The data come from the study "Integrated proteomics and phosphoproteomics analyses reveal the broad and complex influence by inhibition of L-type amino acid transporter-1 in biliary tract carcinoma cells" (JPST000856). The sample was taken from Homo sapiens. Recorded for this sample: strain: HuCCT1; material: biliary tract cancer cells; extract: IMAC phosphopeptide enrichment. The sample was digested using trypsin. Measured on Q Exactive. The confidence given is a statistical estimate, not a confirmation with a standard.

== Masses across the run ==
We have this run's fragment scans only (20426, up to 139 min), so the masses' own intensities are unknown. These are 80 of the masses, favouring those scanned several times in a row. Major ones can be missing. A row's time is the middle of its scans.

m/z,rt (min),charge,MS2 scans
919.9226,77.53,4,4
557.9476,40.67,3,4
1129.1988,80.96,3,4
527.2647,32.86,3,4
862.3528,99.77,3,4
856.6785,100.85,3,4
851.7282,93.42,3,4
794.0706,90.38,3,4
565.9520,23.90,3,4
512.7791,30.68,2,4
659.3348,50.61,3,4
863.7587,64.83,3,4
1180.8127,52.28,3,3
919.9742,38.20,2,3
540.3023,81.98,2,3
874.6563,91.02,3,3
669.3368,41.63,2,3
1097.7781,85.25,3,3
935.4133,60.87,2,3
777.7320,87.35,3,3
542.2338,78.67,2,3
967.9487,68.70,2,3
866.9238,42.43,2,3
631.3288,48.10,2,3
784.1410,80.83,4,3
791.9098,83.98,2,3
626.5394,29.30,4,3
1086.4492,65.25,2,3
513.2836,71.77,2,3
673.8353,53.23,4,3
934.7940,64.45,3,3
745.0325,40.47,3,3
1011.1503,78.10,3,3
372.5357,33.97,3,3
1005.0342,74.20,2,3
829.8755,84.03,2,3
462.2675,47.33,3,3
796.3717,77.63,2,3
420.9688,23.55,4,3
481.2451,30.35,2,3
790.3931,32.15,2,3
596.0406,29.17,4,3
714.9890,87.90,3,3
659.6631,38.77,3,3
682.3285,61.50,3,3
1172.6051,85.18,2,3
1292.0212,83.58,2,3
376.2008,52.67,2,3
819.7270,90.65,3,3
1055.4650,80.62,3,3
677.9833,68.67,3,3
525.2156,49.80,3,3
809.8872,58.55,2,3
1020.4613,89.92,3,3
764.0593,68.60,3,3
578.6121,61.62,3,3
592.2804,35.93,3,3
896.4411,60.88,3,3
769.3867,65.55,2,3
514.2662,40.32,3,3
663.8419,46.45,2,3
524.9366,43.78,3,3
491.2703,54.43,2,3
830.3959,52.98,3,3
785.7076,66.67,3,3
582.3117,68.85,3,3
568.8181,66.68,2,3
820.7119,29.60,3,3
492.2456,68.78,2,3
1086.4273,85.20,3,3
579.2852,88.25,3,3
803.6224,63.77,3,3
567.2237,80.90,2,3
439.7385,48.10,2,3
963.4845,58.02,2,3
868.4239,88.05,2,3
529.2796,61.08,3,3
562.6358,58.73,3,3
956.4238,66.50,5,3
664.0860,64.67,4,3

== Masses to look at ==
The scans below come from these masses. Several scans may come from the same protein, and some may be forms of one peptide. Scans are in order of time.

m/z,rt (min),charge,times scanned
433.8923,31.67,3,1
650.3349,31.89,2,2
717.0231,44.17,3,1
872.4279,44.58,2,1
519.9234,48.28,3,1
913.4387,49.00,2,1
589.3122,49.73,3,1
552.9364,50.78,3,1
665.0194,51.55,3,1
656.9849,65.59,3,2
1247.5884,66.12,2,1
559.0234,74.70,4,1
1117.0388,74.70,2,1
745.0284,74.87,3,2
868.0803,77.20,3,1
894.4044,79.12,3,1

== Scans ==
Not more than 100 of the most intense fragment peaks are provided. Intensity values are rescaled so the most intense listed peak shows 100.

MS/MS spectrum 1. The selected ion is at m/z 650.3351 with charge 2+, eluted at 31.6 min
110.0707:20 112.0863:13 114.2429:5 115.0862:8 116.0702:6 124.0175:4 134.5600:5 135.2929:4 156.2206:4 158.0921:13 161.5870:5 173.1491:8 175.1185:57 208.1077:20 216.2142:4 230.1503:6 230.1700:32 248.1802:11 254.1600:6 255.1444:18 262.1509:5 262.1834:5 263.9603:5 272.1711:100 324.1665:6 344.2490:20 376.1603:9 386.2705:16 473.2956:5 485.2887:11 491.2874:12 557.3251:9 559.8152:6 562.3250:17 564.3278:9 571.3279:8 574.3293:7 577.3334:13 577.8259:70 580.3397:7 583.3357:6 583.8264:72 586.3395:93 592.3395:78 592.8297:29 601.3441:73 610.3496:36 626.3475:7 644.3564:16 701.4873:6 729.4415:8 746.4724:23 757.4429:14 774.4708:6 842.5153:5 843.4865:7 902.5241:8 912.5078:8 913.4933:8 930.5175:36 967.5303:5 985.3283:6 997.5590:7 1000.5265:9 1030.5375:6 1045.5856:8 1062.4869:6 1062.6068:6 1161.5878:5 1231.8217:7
Interpreted peaks: y1 = 175.1185, y2 = 272.1711, b1 = 386.2705, b5 = 774.4708, y1-NH3 = 158.0921, y2-H2O = 254.1600, y2-NH3 = 255.1444, b3-NH3 = 557.3251, b4-NH3 = 644.3564, b5-NH3 = 757.4429, b6-H2O = 843.4865, b7-H3PO4 = 930.5175, a5 = 746.4724, parent-H3PO4(2+) = 601.3441, imm. R-NH3 = 112.0863, cleaved tag = 230.1700
Sequence: (tmt)-RSTSLSS(ph)PR (confidence 0.98)
Source protein: E3 ubiquitin-protein ligase Topors (TOPORS, Q9NS56)

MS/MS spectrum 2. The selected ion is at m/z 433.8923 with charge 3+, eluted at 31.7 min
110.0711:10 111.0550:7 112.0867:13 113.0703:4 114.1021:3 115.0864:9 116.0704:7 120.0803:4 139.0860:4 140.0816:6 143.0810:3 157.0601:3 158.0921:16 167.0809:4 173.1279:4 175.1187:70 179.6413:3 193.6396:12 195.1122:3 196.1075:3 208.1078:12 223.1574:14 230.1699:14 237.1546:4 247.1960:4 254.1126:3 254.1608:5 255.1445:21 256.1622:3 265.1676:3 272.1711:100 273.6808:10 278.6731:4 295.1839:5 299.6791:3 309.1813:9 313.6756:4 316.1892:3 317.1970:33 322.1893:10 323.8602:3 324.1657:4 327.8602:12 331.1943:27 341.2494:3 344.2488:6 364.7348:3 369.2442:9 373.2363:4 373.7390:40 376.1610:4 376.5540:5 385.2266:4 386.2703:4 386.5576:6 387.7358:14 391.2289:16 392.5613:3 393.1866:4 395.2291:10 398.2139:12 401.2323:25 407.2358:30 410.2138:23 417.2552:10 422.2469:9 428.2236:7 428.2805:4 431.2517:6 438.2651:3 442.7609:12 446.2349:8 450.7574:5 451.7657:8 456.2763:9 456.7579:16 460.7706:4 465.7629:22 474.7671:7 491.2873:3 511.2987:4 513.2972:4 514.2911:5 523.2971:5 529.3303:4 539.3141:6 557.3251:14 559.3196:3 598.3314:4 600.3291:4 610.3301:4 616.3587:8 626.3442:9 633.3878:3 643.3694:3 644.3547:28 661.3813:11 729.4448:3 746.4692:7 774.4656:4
The same neutral mass as scan 1, at another charge and at about the same time. The peaks in common include that scan's b1, b5, y1 and y2.
Interpreted peaks: y1 = 175.1187, y2 = 272.1711, b1 = 386.2703, b1(2+) = 193.6396, b2(2+) = 237.1546, b4 = 661.3813, b4(2+) = 331.1943, b5 = 774.4656, b5(2+) = 387.7358, b6(2+) = 431.2517, y1-NH3 = 158.0921, y2-H2O = 254.1608, y2-NH3 = 255.1445, b2-NH3 = 456.2763, b3-NH3 = 557.3251, b3-H2O(2+) = 278.6731, b4-H2O = 643.3694, b4-NH3 = 644.3547, b4-H2O(2+) = 322.1893, b6-H2O(2+) = 422.2469, b7-H3PO4(2+) = 465.7629, b8-H3PO4(2+) = 514.2911, a4 = 633.3878, a5 = 746.4692, parent-H3PO4(3+) = 401.2323, imm. R-NH3 = 112.0867, cleaved tag = 230.1699
Sequence: (tmt)-RSTSLSS(ph)PR (confidence 0.90)
Source protein: E3 ubiquitin-protein ligase Topors (TOPORS, Q9NS56)

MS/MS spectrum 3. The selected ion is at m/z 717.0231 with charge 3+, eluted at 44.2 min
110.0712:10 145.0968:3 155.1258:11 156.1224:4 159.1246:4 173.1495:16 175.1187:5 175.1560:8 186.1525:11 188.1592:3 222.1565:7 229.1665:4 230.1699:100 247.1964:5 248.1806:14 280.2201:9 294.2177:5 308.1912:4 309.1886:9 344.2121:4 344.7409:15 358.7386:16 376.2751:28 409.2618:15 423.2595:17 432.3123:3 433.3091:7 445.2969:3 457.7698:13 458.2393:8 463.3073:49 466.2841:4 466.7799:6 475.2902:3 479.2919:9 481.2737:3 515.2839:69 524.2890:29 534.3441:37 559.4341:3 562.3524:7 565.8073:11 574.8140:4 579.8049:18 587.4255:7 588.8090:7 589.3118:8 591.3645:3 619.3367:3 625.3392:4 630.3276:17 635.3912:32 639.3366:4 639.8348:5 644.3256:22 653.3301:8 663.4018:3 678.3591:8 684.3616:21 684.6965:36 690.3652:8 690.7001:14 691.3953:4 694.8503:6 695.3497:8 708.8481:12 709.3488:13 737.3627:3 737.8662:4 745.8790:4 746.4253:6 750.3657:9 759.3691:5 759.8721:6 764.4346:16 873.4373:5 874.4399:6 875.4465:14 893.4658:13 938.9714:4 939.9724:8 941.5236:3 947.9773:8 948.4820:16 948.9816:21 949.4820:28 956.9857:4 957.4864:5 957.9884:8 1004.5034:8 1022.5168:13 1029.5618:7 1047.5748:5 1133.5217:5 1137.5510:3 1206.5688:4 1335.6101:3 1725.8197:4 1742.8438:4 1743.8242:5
Interpreted peaks: y1 = 376.2751, y2 = 463.3073, y3 = 534.3441, y4 = 635.3912, y5 = 764.4346, y7 = 1022.5168, y8 = 1137.5510, b1 = 587.4255, b1(2+) = 294.2177, b2(2+) = 358.7386, b3(2+) = 423.2595, y2-H2O = 445.2969, y5-H2O = 746.4253, y7-H2O = 1004.5034, y9-H3PO4 = 1206.5688, y10-H3PO4 = 1335.6101, b4-H3PO4(2+) = 457.7698, b5-H3PO4 = 1029.5618, b5-H3PO4(2+) = 515.2839, b6-H3PO4(2+) = 579.8049, b7-H3PO4(2+) = 644.3256, b8-H3PO4(2+) = 708.8481, b9-H3PO4(2+) = 759.3691, a1 = 559.4341, parent-H3PO4(3+) = 684.3616, cleaved tag = 230.1699, parent-H3PO4(3+) 13C = 684.6965, b8-H3PO4(2+) 13C = 709.3488, b9-H3PO4(2+) 13C = 759.8721
Sequence: (tmt)-K(tmt)EES(ph)DEEETASK(tmt) (confidence 0.99)
Source protein: Uncharacterized protein KIAA1671 (KIAA1671, Q9BY89)

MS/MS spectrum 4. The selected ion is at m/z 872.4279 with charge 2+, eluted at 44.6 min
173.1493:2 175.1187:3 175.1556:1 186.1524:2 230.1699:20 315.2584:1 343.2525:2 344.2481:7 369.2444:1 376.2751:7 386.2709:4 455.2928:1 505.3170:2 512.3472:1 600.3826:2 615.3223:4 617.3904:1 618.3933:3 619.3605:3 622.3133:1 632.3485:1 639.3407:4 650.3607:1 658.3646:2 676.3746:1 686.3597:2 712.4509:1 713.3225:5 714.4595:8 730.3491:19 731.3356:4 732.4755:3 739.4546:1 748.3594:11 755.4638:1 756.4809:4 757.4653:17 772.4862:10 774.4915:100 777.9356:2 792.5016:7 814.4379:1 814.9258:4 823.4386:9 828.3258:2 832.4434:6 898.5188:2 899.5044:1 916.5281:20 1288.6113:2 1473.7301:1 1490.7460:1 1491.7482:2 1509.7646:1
Interpreted peaks: y1 = 376.2751, y2 = 505.3170, y3 = 619.3605, y6 = 916.5281, b1 = 386.2709, b4 = 828.3258, y6-H2O = 898.5188, y6-NH3 = 899.5044, b3-H3PO4 = 615.3223, b4-H3PO4 = 730.3491, parent-H3PO4(2+) = 823.4386, cleaved tag = 230.1699
Sequence: (tmt)-RC(cam)S(ph)DPSLNEK(tmt) (confidence 0.98)
Source protein: Phosphatidylinositol-3,5-bisphosphate 3-phosphatase MTMR3 (MTMR3, Q13615)

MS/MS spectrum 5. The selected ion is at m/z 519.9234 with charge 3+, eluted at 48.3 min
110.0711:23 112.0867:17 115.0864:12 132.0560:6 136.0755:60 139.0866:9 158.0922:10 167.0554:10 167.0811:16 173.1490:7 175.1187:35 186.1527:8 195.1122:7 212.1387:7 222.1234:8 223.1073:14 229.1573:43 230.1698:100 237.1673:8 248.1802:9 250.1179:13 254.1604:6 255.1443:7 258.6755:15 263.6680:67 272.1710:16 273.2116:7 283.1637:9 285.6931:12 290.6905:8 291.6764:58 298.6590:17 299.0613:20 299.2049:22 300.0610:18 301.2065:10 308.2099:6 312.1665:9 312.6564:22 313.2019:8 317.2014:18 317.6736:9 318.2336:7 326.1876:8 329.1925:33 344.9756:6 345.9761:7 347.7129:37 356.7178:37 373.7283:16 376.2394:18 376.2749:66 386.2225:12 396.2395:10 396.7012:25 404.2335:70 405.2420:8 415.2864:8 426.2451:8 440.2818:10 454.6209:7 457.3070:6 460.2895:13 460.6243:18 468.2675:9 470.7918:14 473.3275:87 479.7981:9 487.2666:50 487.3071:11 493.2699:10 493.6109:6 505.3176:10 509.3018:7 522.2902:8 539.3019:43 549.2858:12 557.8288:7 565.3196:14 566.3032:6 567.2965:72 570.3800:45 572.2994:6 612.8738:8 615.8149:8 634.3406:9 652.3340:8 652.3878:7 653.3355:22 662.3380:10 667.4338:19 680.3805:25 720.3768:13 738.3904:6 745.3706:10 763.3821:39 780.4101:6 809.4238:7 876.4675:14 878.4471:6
Interpreted peaks: y1 = 175.1187, y2 = 272.1710, y3 = 329.1925, y5(2+) = 291.6764, b1 = 317.2014, b2 = 404.2335, b3 = 567.2965, b4 = 680.3805, b5 = 809.4238, y1-NH3 = 158.0922, y2-H2O = 254.1604, y2-NH3 = 255.1443, y3-NH3 = 312.1665, y4-NH3 = 468.2675, y5-NH3 = 565.3196, y5-NH3(2+) = 283.1637, y6-H3PO4(2+) = 326.1876, y7-H3PO4 = 780.4101, y10-H3PO4(2+) = 572.2994, b2-H2O = 386.2225, b3-H2O = 549.2858, b6-H3PO4 = 878.4471, b8-H3PO4(2+) = 566.3032, a2 = 376.2394, a3 = 539.3019, a4 = 652.3878, parent-H3PO4(3+) = 487.2666, imm. R-NH3 = 112.0867, imm. Y = 136.0755, cleaved tag = 230.1698
Sequence: (tmt)-SSYLES(ph)PRGPR (confidence 0.99)
Source protein: YLP motif-containing protein 1 (YLPM1, P49750)

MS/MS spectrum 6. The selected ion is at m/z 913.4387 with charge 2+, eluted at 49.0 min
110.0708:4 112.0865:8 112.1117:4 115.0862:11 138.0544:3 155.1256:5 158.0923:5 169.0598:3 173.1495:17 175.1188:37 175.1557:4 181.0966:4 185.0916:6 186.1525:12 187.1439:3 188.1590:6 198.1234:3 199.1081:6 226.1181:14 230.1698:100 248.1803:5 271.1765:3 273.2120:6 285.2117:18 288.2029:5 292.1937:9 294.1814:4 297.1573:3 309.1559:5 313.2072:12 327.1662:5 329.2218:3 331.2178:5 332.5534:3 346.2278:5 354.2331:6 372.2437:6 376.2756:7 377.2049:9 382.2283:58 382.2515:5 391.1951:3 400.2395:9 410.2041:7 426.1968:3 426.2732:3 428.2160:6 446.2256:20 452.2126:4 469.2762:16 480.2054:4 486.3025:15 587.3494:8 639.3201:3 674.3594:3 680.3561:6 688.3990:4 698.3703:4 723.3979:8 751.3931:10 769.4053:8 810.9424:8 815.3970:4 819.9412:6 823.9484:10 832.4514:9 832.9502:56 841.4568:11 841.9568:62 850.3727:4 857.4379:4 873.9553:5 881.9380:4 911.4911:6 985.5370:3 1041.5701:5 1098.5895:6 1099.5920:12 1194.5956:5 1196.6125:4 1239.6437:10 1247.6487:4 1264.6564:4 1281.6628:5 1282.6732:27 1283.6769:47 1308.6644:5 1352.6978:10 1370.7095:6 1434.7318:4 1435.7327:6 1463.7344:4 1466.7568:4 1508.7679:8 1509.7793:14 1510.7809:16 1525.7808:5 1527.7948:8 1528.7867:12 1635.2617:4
Interpreted peaks: y1 = 175.1188, y2 = 288.2029, y4 = 486.3025, y5 = 587.3494, y6 = 688.3990, y10 = 1041.5701, y11 = 1098.5895, y13 = 1282.6732, b1 = 377.2049, y1-NH3 = 158.0923, y2-NH3 = 271.1765, y4-NH3 = 469.2762, y13-H2O = 1264.6564, b2-H3PO4 = 446.2256, b2-CH4SO = 480.2054, b7-H3PO4 = 815.3970, imm. R-NH3 = 112.0865, cleaved tag = 230.1698
Sequence: (tmt)-M(ox)S(ph)PSGGAPQTTPTLR (confidence 0.99)
Source protein: Uncharacterized protein KIAA1671 (KIAA1671, Q9BY89)

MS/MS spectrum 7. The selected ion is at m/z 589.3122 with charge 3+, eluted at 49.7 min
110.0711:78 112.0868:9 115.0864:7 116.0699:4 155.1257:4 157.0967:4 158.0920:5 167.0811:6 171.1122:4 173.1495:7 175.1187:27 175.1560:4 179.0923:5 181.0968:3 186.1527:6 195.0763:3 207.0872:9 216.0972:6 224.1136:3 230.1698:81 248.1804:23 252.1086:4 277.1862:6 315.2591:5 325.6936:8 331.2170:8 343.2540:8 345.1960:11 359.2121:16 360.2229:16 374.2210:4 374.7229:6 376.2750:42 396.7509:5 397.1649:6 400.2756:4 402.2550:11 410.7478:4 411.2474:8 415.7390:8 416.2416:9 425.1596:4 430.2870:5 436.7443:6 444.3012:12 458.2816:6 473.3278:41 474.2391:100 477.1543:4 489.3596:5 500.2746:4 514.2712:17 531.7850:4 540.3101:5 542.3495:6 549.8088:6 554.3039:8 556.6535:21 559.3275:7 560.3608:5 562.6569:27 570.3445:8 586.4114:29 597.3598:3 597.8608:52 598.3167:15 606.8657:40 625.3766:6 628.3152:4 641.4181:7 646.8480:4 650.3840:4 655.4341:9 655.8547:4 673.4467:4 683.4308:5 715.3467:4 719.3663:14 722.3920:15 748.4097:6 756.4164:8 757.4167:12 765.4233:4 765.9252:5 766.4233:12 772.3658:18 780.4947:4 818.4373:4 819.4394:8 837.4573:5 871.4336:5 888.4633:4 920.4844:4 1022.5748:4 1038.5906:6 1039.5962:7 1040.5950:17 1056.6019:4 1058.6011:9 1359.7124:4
Interpreted peaks: y1 = 376.2750, y2 = 473.3278, y9(2+) = 598.3167, y10(2+) = 646.8480, b1 = 359.2121, b2 = 474.2391, b4 = 628.3152, b5 = 715.3467, b6 = 772.3658, b7 = 871.4336, b8(2+) = 514.2712, y3-H3PO4 = 542.3495, y4-H3PO4 = 641.4181, y10-H3PO4(2+) = 597.8608, a1 = 331.2170, parent-H3PO4(3+) = 556.6535, int(PGSGVR) = 554.3039, imm. R-NH3 = 112.0868, cleaved tag = 230.1698
Sequence: (tmt)-EDPGSGVRVS(ph)PK(tmt) (confidence 0.99)
Source protein: Uncharacterized protein KIAA1671 (KIAA1671, Q9BY89)

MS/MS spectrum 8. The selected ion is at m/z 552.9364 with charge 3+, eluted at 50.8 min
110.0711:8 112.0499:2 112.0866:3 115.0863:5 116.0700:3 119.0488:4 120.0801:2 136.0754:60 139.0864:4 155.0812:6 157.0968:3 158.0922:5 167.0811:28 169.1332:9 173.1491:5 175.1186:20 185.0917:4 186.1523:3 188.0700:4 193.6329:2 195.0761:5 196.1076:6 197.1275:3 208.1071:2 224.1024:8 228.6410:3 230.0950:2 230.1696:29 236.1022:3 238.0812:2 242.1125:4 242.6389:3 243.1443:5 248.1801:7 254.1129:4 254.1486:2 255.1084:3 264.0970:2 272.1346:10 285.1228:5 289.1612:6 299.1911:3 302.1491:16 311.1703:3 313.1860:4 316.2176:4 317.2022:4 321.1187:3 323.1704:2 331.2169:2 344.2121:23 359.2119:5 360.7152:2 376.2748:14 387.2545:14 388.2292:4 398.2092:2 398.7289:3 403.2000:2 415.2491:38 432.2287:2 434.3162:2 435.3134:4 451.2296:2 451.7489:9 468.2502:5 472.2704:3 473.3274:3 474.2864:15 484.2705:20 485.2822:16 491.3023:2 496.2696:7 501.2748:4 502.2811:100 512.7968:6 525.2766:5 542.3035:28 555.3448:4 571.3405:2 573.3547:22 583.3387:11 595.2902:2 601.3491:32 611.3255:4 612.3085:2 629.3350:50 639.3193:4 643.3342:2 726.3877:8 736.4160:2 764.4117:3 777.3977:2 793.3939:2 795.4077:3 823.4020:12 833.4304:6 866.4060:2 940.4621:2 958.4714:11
Interpreted peaks: y1 = 175.1186, y2 = 289.1612, y3 = 388.2292, y4 = 485.2822, y4(2+) = 243.1443, y5 = 542.3035, y6 = 629.3350, y7 = 726.3877, b1 = 344.2121, b2 = 415.2491, b3 = 502.2811, b4 = 601.3491, b5 = 764.4117, y1-NH3 = 158.0922, y2-NH3 = 272.1346, y4-NH3 = 468.2502, y5-NH3 = 525.2766, y6-H2O = 611.3255, y6-NH3 = 612.3085, y8-H3PO4 = 795.4077, y8-H3PO4(2+) = 398.2092, y9-H3PO4 = 958.4714, b3-H2O = 484.2705, b4-H2O = 583.3387, b6-H3PO4 = 833.4304, a1 = 316.2176, a2 = 387.2545, a3 = 474.2864, a4 = 573.3547, a5 = 736.4160, int(GP) = 155.0812, int(PS-CO) = 157.0968, int(PS-H2O) = 167.0811, int(PV-CO) = 169.1332, int(PS) = 185.0917, int(PV) = 197.1275, int(PSG-H2O) = 224.1024, int(PSG) = 242.1125, int(GPV) = 254.1486, int(PVN) = 311.1703, imm. R-NH3 = 112.0866, imm. Y = 136.0754, cleaved tag = 230.1696
Sequence: (tmt)-NASVYS(ph)PSGPVNR (confidence 0.99)
Source protein: E3 ubiquitin-protein ligase Topors (TOPORS, Q9NS56)

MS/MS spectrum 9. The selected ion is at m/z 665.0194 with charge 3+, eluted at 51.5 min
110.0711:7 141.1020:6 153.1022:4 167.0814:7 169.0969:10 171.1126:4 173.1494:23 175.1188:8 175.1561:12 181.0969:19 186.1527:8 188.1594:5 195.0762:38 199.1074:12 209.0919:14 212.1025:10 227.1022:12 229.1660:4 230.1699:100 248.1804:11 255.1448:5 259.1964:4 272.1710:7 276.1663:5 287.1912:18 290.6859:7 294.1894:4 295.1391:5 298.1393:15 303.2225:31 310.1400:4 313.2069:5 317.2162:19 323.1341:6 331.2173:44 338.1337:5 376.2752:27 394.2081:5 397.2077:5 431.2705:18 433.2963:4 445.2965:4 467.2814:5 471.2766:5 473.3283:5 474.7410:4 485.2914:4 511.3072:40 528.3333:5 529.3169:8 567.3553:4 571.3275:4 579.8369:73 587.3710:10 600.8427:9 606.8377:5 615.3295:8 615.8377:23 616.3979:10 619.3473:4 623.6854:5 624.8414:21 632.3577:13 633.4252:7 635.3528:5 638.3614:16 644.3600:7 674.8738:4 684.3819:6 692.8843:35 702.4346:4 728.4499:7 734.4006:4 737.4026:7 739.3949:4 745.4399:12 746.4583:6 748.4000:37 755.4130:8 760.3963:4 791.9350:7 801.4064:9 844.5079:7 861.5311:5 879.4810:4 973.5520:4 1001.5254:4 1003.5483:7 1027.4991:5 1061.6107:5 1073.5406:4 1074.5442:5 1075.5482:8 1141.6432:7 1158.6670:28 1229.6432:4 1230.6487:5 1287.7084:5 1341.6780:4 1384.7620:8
Interpreted peaks: y1 = 376.2752, y3 = 633.4252, y3(2+) = 317.2162, y5 = 861.5311, y5(2+) = 431.2705, y7 = 1061.6107, y8 = 1158.6670, y8(2+) = 579.8369, y9 = 1287.7084, y9(2+) = 644.3600, y10 = 1384.7620, y10(2+) = 692.8843, b1 = 331.2173, y3-NH3 = 616.3979, y4-NH3 = 745.4399, y5-NH3 = 844.5079, y6-NH3 = 973.5520, y8-NH3 = 1141.6432, y8-NH3(2+) = 571.3275, y9-H2O(2+) = 635.3528, y11-H3PO4(2+) = 734.4006, b3-H3PO4 = 511.3072, b5-H3PO4 = 737.4026, b12-H3PO4(2+) = 760.3963, a1 = 303.2225, parent-H3PO4(3+) = 632.3577, int(EPA) = 298.1393, int(PAEV) = 397.2077, cleaved tag = 230.1699
Sequence: (tmt)-TPT(ph)PEPAEVETRK(tmt) (confidence 0.98)
Source protein: Nuclear receptor-binding protein (NRBP1, Q9UHY1)

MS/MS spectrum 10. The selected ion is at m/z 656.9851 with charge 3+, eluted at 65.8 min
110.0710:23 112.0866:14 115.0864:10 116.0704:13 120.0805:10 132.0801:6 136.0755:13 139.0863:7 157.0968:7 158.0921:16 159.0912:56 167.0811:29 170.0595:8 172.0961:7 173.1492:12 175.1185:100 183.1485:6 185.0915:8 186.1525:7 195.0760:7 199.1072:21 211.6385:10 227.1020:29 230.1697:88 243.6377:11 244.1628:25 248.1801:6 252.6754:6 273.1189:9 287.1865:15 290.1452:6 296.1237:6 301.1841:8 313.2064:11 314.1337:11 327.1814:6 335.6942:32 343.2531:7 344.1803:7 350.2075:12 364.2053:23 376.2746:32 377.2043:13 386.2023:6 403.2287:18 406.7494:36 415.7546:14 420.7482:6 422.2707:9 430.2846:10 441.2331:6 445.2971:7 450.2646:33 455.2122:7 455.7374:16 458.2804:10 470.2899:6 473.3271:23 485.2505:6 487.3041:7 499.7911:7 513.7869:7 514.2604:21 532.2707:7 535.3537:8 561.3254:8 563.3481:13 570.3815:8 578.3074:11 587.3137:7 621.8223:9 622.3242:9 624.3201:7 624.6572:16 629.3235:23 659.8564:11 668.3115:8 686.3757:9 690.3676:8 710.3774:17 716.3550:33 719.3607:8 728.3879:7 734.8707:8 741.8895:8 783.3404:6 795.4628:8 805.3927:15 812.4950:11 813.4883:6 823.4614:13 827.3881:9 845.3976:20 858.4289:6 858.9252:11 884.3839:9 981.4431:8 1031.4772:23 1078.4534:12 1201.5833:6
Interpreted peaks: y1 = 175.1185, y2 = 290.1452, y3 = 403.2287, y4 = 532.2707, y5 = 629.3235, y6 = 716.3550, y7 = 845.3976, y8 = 1031.4772, y10 = 1201.5833, b2(2+) = 244.1628, b3(2+) = 301.1841, y1-NH3 = 158.0921, y2-NH3 = 273.1189, y3-NH3 = 386.2023, y4-H2O = 514.2604, y7-H2O = 827.3881, b2-NH3 = 470.2899, b4-H3PO4(2+) = 335.6942, b5-H3PO4(2+) = 364.2053, b6-H3PO4(2+) = 420.7482, b7-H3PO4(2+) = 513.7869, b8-H3PO4(2+) = 578.3074, b9-H3PO4(2+) = 621.8223, b11-H3PO4(2+) = 734.8707, parent-H3PO4(3+) = 624.3201, int(ESP-H2O) = 296.1237, int(ESP) = 314.1337, int(PELD) = 455.2122, imm. R-NH3 = 112.0866, imm. W = 159.0912, cleaved tag = 230.1697, b9-H3PO4(2+) 13C = 622.3242, parent-H3PO4(3+) 13C = 624.6572
Sequence: (tmt)-TRNS(ph)GIWESPELDR (confidence 0.99)
Source protein: Rho guanine nucleotide exchange factor 11 (ARHGEF11, O15085)

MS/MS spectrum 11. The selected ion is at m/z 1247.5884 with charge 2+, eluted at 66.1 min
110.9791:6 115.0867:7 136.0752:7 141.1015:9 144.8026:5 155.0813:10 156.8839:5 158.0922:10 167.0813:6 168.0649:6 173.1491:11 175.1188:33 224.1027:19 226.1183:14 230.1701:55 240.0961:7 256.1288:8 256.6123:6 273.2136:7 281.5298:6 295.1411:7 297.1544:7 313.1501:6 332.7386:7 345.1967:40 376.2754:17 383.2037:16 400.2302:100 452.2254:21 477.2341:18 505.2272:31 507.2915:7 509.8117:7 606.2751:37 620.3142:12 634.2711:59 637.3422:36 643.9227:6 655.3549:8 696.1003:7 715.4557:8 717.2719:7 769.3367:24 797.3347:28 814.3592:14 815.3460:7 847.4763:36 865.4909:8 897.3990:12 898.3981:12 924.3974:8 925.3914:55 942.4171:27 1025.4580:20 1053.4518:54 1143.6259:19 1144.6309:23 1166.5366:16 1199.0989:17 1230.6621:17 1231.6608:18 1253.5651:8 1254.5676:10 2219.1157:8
Interpreted peaks: y1 = 175.1188, y4 = 400.2302, b1 = 345.1967, b2 = 505.2272, b3 = 634.2711, b4 = 797.3347, b5 = 925.3914, b6 = 1053.4518, b7 = 1166.5366, b8 = 1253.5651, y1-NH3 = 158.0922, y4-NH3 = 383.2037, y7-H3PO4 = 637.3422, y9-H3PO4 = 847.4763, y13-H3PO4 = 1143.6259, y14-H3PO4 = 1230.6621, a2 = 477.2341, a3 = 606.2751, a4 = 769.3367, a5 = 897.3990, a6 = 1025.4580, int(PG) = 155.0813, int(PGA) = 226.1183, int(PGAA) = 297.1544, int(SPGA) = 313.1501, int(PGAAPL) = 507.2915, imm. Y = 136.0752, cleaved tag = 230.1701, a5 13C = 898.3981, y13-H3PO4 13C = 1144.6309, y14-H3PO4 13C = 1231.6608, b8 13C = 1254.5676
Sequence: (tmt)-DC(cam)EYQQISPGAAPLPAS(ph)PGAR (confidence 0.98)
Source protein: Palmitoyltransferase ZDHHC18 (ZDHHC18, Q9NUE0)

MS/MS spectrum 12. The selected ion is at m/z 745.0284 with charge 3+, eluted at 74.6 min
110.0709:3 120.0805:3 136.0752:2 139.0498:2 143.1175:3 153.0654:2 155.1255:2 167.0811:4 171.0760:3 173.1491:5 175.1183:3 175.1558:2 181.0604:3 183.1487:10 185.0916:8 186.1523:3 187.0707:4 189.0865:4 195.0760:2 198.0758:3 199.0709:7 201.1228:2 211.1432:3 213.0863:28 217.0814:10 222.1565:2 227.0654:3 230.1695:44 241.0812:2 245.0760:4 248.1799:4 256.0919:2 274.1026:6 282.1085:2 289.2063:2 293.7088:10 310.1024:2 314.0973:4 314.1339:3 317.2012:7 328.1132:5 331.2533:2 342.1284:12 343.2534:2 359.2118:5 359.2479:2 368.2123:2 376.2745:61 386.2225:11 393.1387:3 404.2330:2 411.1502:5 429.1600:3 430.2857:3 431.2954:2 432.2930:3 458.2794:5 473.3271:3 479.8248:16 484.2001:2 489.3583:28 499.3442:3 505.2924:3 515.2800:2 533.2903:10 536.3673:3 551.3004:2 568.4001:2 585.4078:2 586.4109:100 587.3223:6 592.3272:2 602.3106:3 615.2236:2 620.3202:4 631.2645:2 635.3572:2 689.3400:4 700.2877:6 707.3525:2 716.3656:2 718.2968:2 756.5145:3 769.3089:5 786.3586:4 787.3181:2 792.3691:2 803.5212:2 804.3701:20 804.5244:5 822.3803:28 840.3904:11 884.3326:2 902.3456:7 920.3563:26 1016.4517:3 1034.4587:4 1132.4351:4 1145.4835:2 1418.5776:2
Interpreted peaks: y1 = 376.2745, y2 = 489.3583, y3 = 586.4109, y3(2+) = 293.7088, y5 = 756.5145, b1 = 317.2012, b2 = 484.2001, b3 = 631.2645, b4 = 718.2968, b6 = 920.3563, b8 = 1132.4351, y1-NH3 = 359.2479, y3-H2O = 568.4001, b2-H3PO4 = 386.2225, b3-H3PO4 = 533.2903, b4-H3PO4 = 620.3202, b4-H2O = 700.2877, b5-H3PO4 = 707.3525, b5-H2O = 787.3181, b6-H3PO4 = 822.3803, b6-H2O = 902.3456, b8-H3PO4 = 1034.4587, a1 = 289.2063, int(IP-CO) = 183.1487, int(DP-CO) = 185.0916, int(EG) = 187.0707, int(ES-CO) = 189.0865, int(ES-H2O) = 199.0709, int(IP) = 211.1432, int(DP) = 213.0863, int(ES) = 217.0814, int(DE-H2O) = 227.0654, int(DE) = 245.0760, int(SEG-H2O) = 256.0919, int(SEG) = 274.1026, int(DPD) = 328.1132, int(PDE) = 342.1284, int(PDES) = 429.1600, int(PDESEG) = 615.2236, imm. F = 120.0805, cleaved tag = 230.1695
Sequence: (tmt)-SS(ph)FSSDPDESEGIPLK(tmt) (confidence 0.85); (tmt)-SSFS(ph)SDPDESEGIPLK(tmt) (confidence 0.10)
The doubt is over which residue is modified.
Source protein: Isoform Short of Proliferation marker protein Ki-67 (MKI67, P46013-2)

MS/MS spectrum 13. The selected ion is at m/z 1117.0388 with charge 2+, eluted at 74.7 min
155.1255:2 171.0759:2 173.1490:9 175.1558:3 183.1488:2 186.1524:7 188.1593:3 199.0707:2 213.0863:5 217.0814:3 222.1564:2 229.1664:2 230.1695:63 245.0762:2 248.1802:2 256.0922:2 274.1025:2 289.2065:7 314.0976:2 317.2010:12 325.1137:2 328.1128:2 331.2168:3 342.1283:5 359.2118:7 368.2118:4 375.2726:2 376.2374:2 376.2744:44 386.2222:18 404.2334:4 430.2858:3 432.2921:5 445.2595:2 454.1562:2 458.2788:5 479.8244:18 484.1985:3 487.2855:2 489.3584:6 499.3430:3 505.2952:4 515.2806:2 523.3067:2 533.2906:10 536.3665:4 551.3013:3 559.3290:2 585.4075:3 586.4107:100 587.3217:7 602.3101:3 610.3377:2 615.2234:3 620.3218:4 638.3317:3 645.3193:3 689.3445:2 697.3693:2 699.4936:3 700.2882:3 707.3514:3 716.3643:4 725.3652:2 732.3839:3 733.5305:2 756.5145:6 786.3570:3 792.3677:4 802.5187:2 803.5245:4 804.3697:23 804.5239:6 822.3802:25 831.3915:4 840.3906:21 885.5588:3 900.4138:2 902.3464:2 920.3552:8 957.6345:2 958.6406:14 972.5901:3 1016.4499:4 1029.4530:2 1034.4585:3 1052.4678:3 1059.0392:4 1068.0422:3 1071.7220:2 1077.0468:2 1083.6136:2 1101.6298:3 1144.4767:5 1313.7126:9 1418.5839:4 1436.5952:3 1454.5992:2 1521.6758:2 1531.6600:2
The same neutral mass as scan 12, at another charge and at about the same time. A modification may sit on another residue here, which would move the fragments between the two sites. Recurring here: that scan's b1, b6, y1, y2, y3 and y5.
Interpreted peaks: y1 = 376.2744, y2 = 489.3584, y3 = 586.4107, y4 = 699.4936, y5 = 756.5145, y6 = 885.5588, y7 = 972.5901, y8 = 1101.6298, y10 = 1313.7126, b1 = 317.2010, b2 = 404.2334, b3 = 551.3013, b4 = 638.3317, b6 = 920.3552, y8-H2O = 1083.6136, b2-H2O = 386.2222, b3-H2O = 533.2906, b4-H2O = 620.3218, b5-H3PO4 = 707.3514, b6-H3PO4 = 822.3802, b6-H2O = 902.3464, b8-H3PO4 = 1034.4585, b12-H3PO4 = 1436.5952, a1 = 289.2065, a2 = 376.2374, a3 = 523.3067, a4 = 610.3377, parent-H3PO4(2+) = 1068.0422, int(ES-H2O) = 199.0707, int(DP) = 213.0863, int(ES) = 217.0814, int(DE) = 245.0762, int(SEG-H2O) = 256.0922, int(SEG) = 274.1025, int(DPD) = 328.1128, int(PDE) = 342.1283, int(PDESEG) = 615.2234, cleaved tag = 230.1695
Sequence: (tmt)-SSFSS(ph)DPDESEGIPLK(tmt) (confidence 0.75); (tmt)-SSFS(ph)SDPDESEGIPLK(tmt) (confidence 0.15); (tmt)-SS(ph)FSSDPDESEGIPLK(tmt) (confidence 0.05)
The doubt is over which residue is modified.
Source protein: Isoform Short of Proliferation marker protein Ki-67 (MKI67, P46013-2)

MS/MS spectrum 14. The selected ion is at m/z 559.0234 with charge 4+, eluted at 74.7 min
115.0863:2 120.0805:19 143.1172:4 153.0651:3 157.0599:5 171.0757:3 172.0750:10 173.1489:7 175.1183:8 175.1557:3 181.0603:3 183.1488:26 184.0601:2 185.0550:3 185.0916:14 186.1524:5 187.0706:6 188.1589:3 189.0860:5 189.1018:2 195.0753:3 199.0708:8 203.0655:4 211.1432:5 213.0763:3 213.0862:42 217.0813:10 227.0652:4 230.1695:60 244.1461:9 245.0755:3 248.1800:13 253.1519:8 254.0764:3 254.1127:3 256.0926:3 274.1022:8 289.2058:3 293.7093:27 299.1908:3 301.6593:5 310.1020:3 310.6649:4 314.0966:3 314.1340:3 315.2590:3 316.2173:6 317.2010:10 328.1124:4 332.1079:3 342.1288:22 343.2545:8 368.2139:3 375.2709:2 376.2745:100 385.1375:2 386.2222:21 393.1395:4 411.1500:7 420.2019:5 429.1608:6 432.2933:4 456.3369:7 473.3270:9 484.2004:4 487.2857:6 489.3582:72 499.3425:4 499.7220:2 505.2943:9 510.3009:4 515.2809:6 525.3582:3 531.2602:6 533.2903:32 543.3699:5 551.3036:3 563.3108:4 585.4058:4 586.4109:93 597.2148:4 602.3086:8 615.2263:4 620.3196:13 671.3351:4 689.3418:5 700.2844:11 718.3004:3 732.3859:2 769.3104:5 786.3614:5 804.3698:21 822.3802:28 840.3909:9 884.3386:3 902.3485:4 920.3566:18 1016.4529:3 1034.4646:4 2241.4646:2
The same neutral mass as scan 12, in a different charge state and at about the same time. Shared peaks include that scan's b1, b2, b4, b6, y1, y2, y3 and y3(2+).
Interpreted peaks: y1 = 376.2745, y2 = 489.3582, y3 = 586.4109, y3(2+) = 293.7093, b1 = 317.2010, b2 = 484.2004, b4 = 718.3004, b6 = 920.3566, b2-H3PO4 = 386.2222, b3-H3PO4 = 533.2903, b4-H3PO4 = 620.3196, b4-H2O = 700.2844, b6-H3PO4 = 822.3802, b6-H2O = 902.3485, b8-H3PO4 = 1034.4646, a1 = 289.2058, int(IP-CO) = 183.1488, int(SD-H2O) = 185.0550, int(DP-CO) = 185.0916, int(EG) = 187.0706, int(ES-CO) = 189.0860, int(ES-H2O) = 199.0708, int(SD) = 203.0655, int(IP) = 211.1432, int(DP) = 213.0862, int(ES) = 217.0813, int(DE-H2O) = 227.0652, int(DE) = 245.0755, int(SEG-H2O) = 256.0926, int(SEG) = 274.1022, int(DES-H2O) = 314.0966, int(DPD) = 328.1124, int(DES) = 332.1079, int(PDE) = 342.1288, int(PDES) = 429.1608, int(PDESEG) = 615.2263, imm. F = 120.0805, cleaved tag = 230.1695
Sequence: (tmt)-SS(ph)FSSDPDESEGIPLK(tmt) (confidence 0.90)
Source protein: Isoform Short of Proliferation marker protein Ki-67 (MKI67, P46013-2)

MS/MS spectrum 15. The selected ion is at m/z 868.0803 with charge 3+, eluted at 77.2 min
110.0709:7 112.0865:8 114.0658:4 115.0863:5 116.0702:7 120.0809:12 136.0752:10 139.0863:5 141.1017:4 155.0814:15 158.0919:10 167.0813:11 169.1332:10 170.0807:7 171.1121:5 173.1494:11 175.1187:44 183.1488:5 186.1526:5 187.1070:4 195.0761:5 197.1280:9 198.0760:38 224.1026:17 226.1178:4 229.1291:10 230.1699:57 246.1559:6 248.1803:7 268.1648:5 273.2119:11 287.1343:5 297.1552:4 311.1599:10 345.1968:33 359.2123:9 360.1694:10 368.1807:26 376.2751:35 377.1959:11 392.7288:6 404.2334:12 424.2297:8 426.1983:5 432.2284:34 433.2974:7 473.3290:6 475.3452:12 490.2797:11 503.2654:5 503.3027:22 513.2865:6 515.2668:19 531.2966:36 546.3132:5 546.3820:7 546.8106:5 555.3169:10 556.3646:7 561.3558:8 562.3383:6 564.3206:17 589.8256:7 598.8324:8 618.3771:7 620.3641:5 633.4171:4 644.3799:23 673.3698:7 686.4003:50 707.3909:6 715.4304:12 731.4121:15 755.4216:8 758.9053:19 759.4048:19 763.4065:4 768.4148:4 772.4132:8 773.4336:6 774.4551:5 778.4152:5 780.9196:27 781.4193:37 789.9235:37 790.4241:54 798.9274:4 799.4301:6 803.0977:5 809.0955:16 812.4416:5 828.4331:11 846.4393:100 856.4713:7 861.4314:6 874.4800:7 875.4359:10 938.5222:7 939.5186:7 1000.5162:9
Interpreted peaks: y1 = 175.1187, y2 = 246.1559, y3 = 377.1959, y4 = 490.2797, y6 = 686.4003, y7 = 773.4336, y8 = 874.4800, y10(2+) = 564.3206, y1-NH3 = 158.0919, y2-NH3 = 229.1291, y3-NH3 = 360.1694, y7-H2O = 755.4216, y8-H2O = 856.4713, y10-H2O(2+) = 555.3169, y11-H3PO4(2+) = 598.8324, y15-H3PO4(2+) = 789.9235, b3-NH3 = 513.2865, imm. R-NH3 = 112.0865, cleaved tag = 230.1699, y15-H3PO4(2+) 13C = 790.4241
Sequence: (tmt)-NSVLS(ph)DPGLDS(ph)PRTSPVIMAR picked at isotope +1 (confidence 0.55); (tmt)-N(deam)S(ph)VLS(ph)DPGLDSPRTSPVIMAR (confidence 0.20); (tmt)-NS(ph)VLSDPGLDS(ph)PRTSPVIMAR picked at isotope +1 (confidence 0.10)
Source protein: Rho guanine nucleotide exchange factor 11 (ARHGEF11, O15085)

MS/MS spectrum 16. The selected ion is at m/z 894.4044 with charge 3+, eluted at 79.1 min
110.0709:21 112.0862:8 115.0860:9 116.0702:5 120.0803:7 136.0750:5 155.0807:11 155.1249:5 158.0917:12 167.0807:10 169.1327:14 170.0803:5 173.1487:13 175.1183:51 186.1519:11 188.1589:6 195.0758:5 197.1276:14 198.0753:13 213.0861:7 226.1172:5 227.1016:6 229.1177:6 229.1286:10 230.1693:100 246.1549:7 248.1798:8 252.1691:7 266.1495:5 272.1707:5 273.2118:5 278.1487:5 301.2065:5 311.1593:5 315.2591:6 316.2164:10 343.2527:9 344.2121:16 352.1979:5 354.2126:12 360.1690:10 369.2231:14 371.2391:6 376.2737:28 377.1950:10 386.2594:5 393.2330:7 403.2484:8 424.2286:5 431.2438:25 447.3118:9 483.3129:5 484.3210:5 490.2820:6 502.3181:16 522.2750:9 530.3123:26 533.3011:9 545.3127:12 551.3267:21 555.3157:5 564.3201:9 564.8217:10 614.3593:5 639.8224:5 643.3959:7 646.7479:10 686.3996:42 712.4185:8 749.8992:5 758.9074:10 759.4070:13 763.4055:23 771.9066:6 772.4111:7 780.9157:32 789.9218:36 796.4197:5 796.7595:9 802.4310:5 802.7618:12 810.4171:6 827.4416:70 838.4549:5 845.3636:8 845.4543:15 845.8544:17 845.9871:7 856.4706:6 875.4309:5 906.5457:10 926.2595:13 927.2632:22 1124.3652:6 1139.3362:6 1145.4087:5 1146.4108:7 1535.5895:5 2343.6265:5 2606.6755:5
Interpreted peaks: y1 = 175.1183, y2 = 246.1549, y3 = 377.1950, y4 = 490.2820, y6 = 686.3996, b1 = 344.2121, b2 = 431.2438, b3 = 530.3123, b4 = 643.3959, y1-NH3 = 158.0917, y2-NH3 = 229.1286, y3-NH3 = 360.1690, y8-H3PO4 = 856.4706, y10-H3PO4(2+) = 555.3157, b5-H3PO4 = 712.4185, b6-H3PO4 = 827.4416, a1 = 316.2164, a2 = 403.2484, a3 = 502.3181, imm. R-NH3 = 112.0862, cleaved tag = 230.1693
Sequence: (tmt)-NSVLS(ph)DPGLDS(ph)PRTS(ph)PVIMAR (confidence 0.85); (tmt)-NSVLS(ph)DPGLDS(ph)PRT(ph)SPVIMAR (confidence 0.10)
The doubt is over which residue is modified.
Source protein: Rho guanine nucleotide exchange factor 11 (ARHGEF11, O15085)

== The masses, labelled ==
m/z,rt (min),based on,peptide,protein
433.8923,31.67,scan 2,(tmt)-RSTSLSS(ph)PR,TOPORS
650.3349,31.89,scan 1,(tmt)-RSTSLSS(ph)PR,TOPORS
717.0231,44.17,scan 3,(tmt)-K(tmt)EES(ph)DEEETASK(tmt),KIAA1671
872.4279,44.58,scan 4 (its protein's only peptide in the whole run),(tmt)-RC(cam)S(ph)DPSLNEK(tmt),MTMR3 (rests on one peptide)
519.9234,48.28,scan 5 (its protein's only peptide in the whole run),(tmt)-SSYLES(ph)PRGPR,YLPM1 (rests on one peptide)
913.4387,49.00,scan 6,(tmt)-M(ox)S(ph)PSGGAPQTTPTLR,KIAA1671
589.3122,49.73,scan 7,(tmt)-EDPGSGVRVS(ph)PK(tmt),KIAA1671
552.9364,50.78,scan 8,(tmt)-NASVYS(ph)PSGPVNR,TOPORS
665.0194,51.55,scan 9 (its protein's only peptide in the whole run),(tmt)-TPT(ph)PEPAEVETRK(tmt),NRBP1 (rests on one peptide)
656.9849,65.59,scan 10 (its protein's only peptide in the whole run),(tmt)-TRNS(ph)GIWESPELDR,ARHGEF11 (rests on one peptide)
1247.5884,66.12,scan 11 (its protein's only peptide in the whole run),(tmt)-DC(cam)EYQQISPGAAPLPAS(ph)PGAR,ZDHHC18 (rests on one peptide)
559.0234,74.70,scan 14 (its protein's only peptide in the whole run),(tmt)-SS(ph)FSSDPDESEGIPLK(tmt),MKI67 (rests on one peptide)
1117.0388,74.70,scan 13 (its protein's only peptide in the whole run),(tmt)-SSFSS(ph)DPDESEGIPLK(tmt) (site uncertain),MKI67 (rests on one peptide)
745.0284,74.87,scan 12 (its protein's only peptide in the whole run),(tmt)-SS(ph)FSSDPDESEGIPLK(tmt) (site uncertain),MKI67 (rests on one peptide)
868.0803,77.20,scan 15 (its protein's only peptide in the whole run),(tmt)-NSVLS(ph)DPGLDS(ph)PRTSPVIMAR picked at isotope +1 (modification uncertain),ARHGEF11 (rests on one peptide)
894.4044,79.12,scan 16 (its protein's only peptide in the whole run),(tmt)-NSVLS(ph)DPGLDS(ph)PRTS(ph)PVIMAR (site uncertain),ARHGEF11 (rests on one peptide)

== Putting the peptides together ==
- Scans 1, 2 and 8: 2 peptides of E3 ubiquitin-protein ligase Topors (TOPORS, Q9NS56). These scans cover residues 189-201 and 564-572 of its 1045 residues.
- Scans 3, 6 and 7: 3 peptides of Uncharacterized protein KIAA1671 (KIAA1671, Q9BY89). These scans cover residues 1153-1167, 1354-1365 and 1698-1709 of its 1806 residues.
- Scans 10, 15 and 16: 2 peptides of Rho guanine nucleotide exchange factor 11 (ARHGEF11, O15085). These scans cover residues 241-261 and 1292-1305 of its 1522 residues.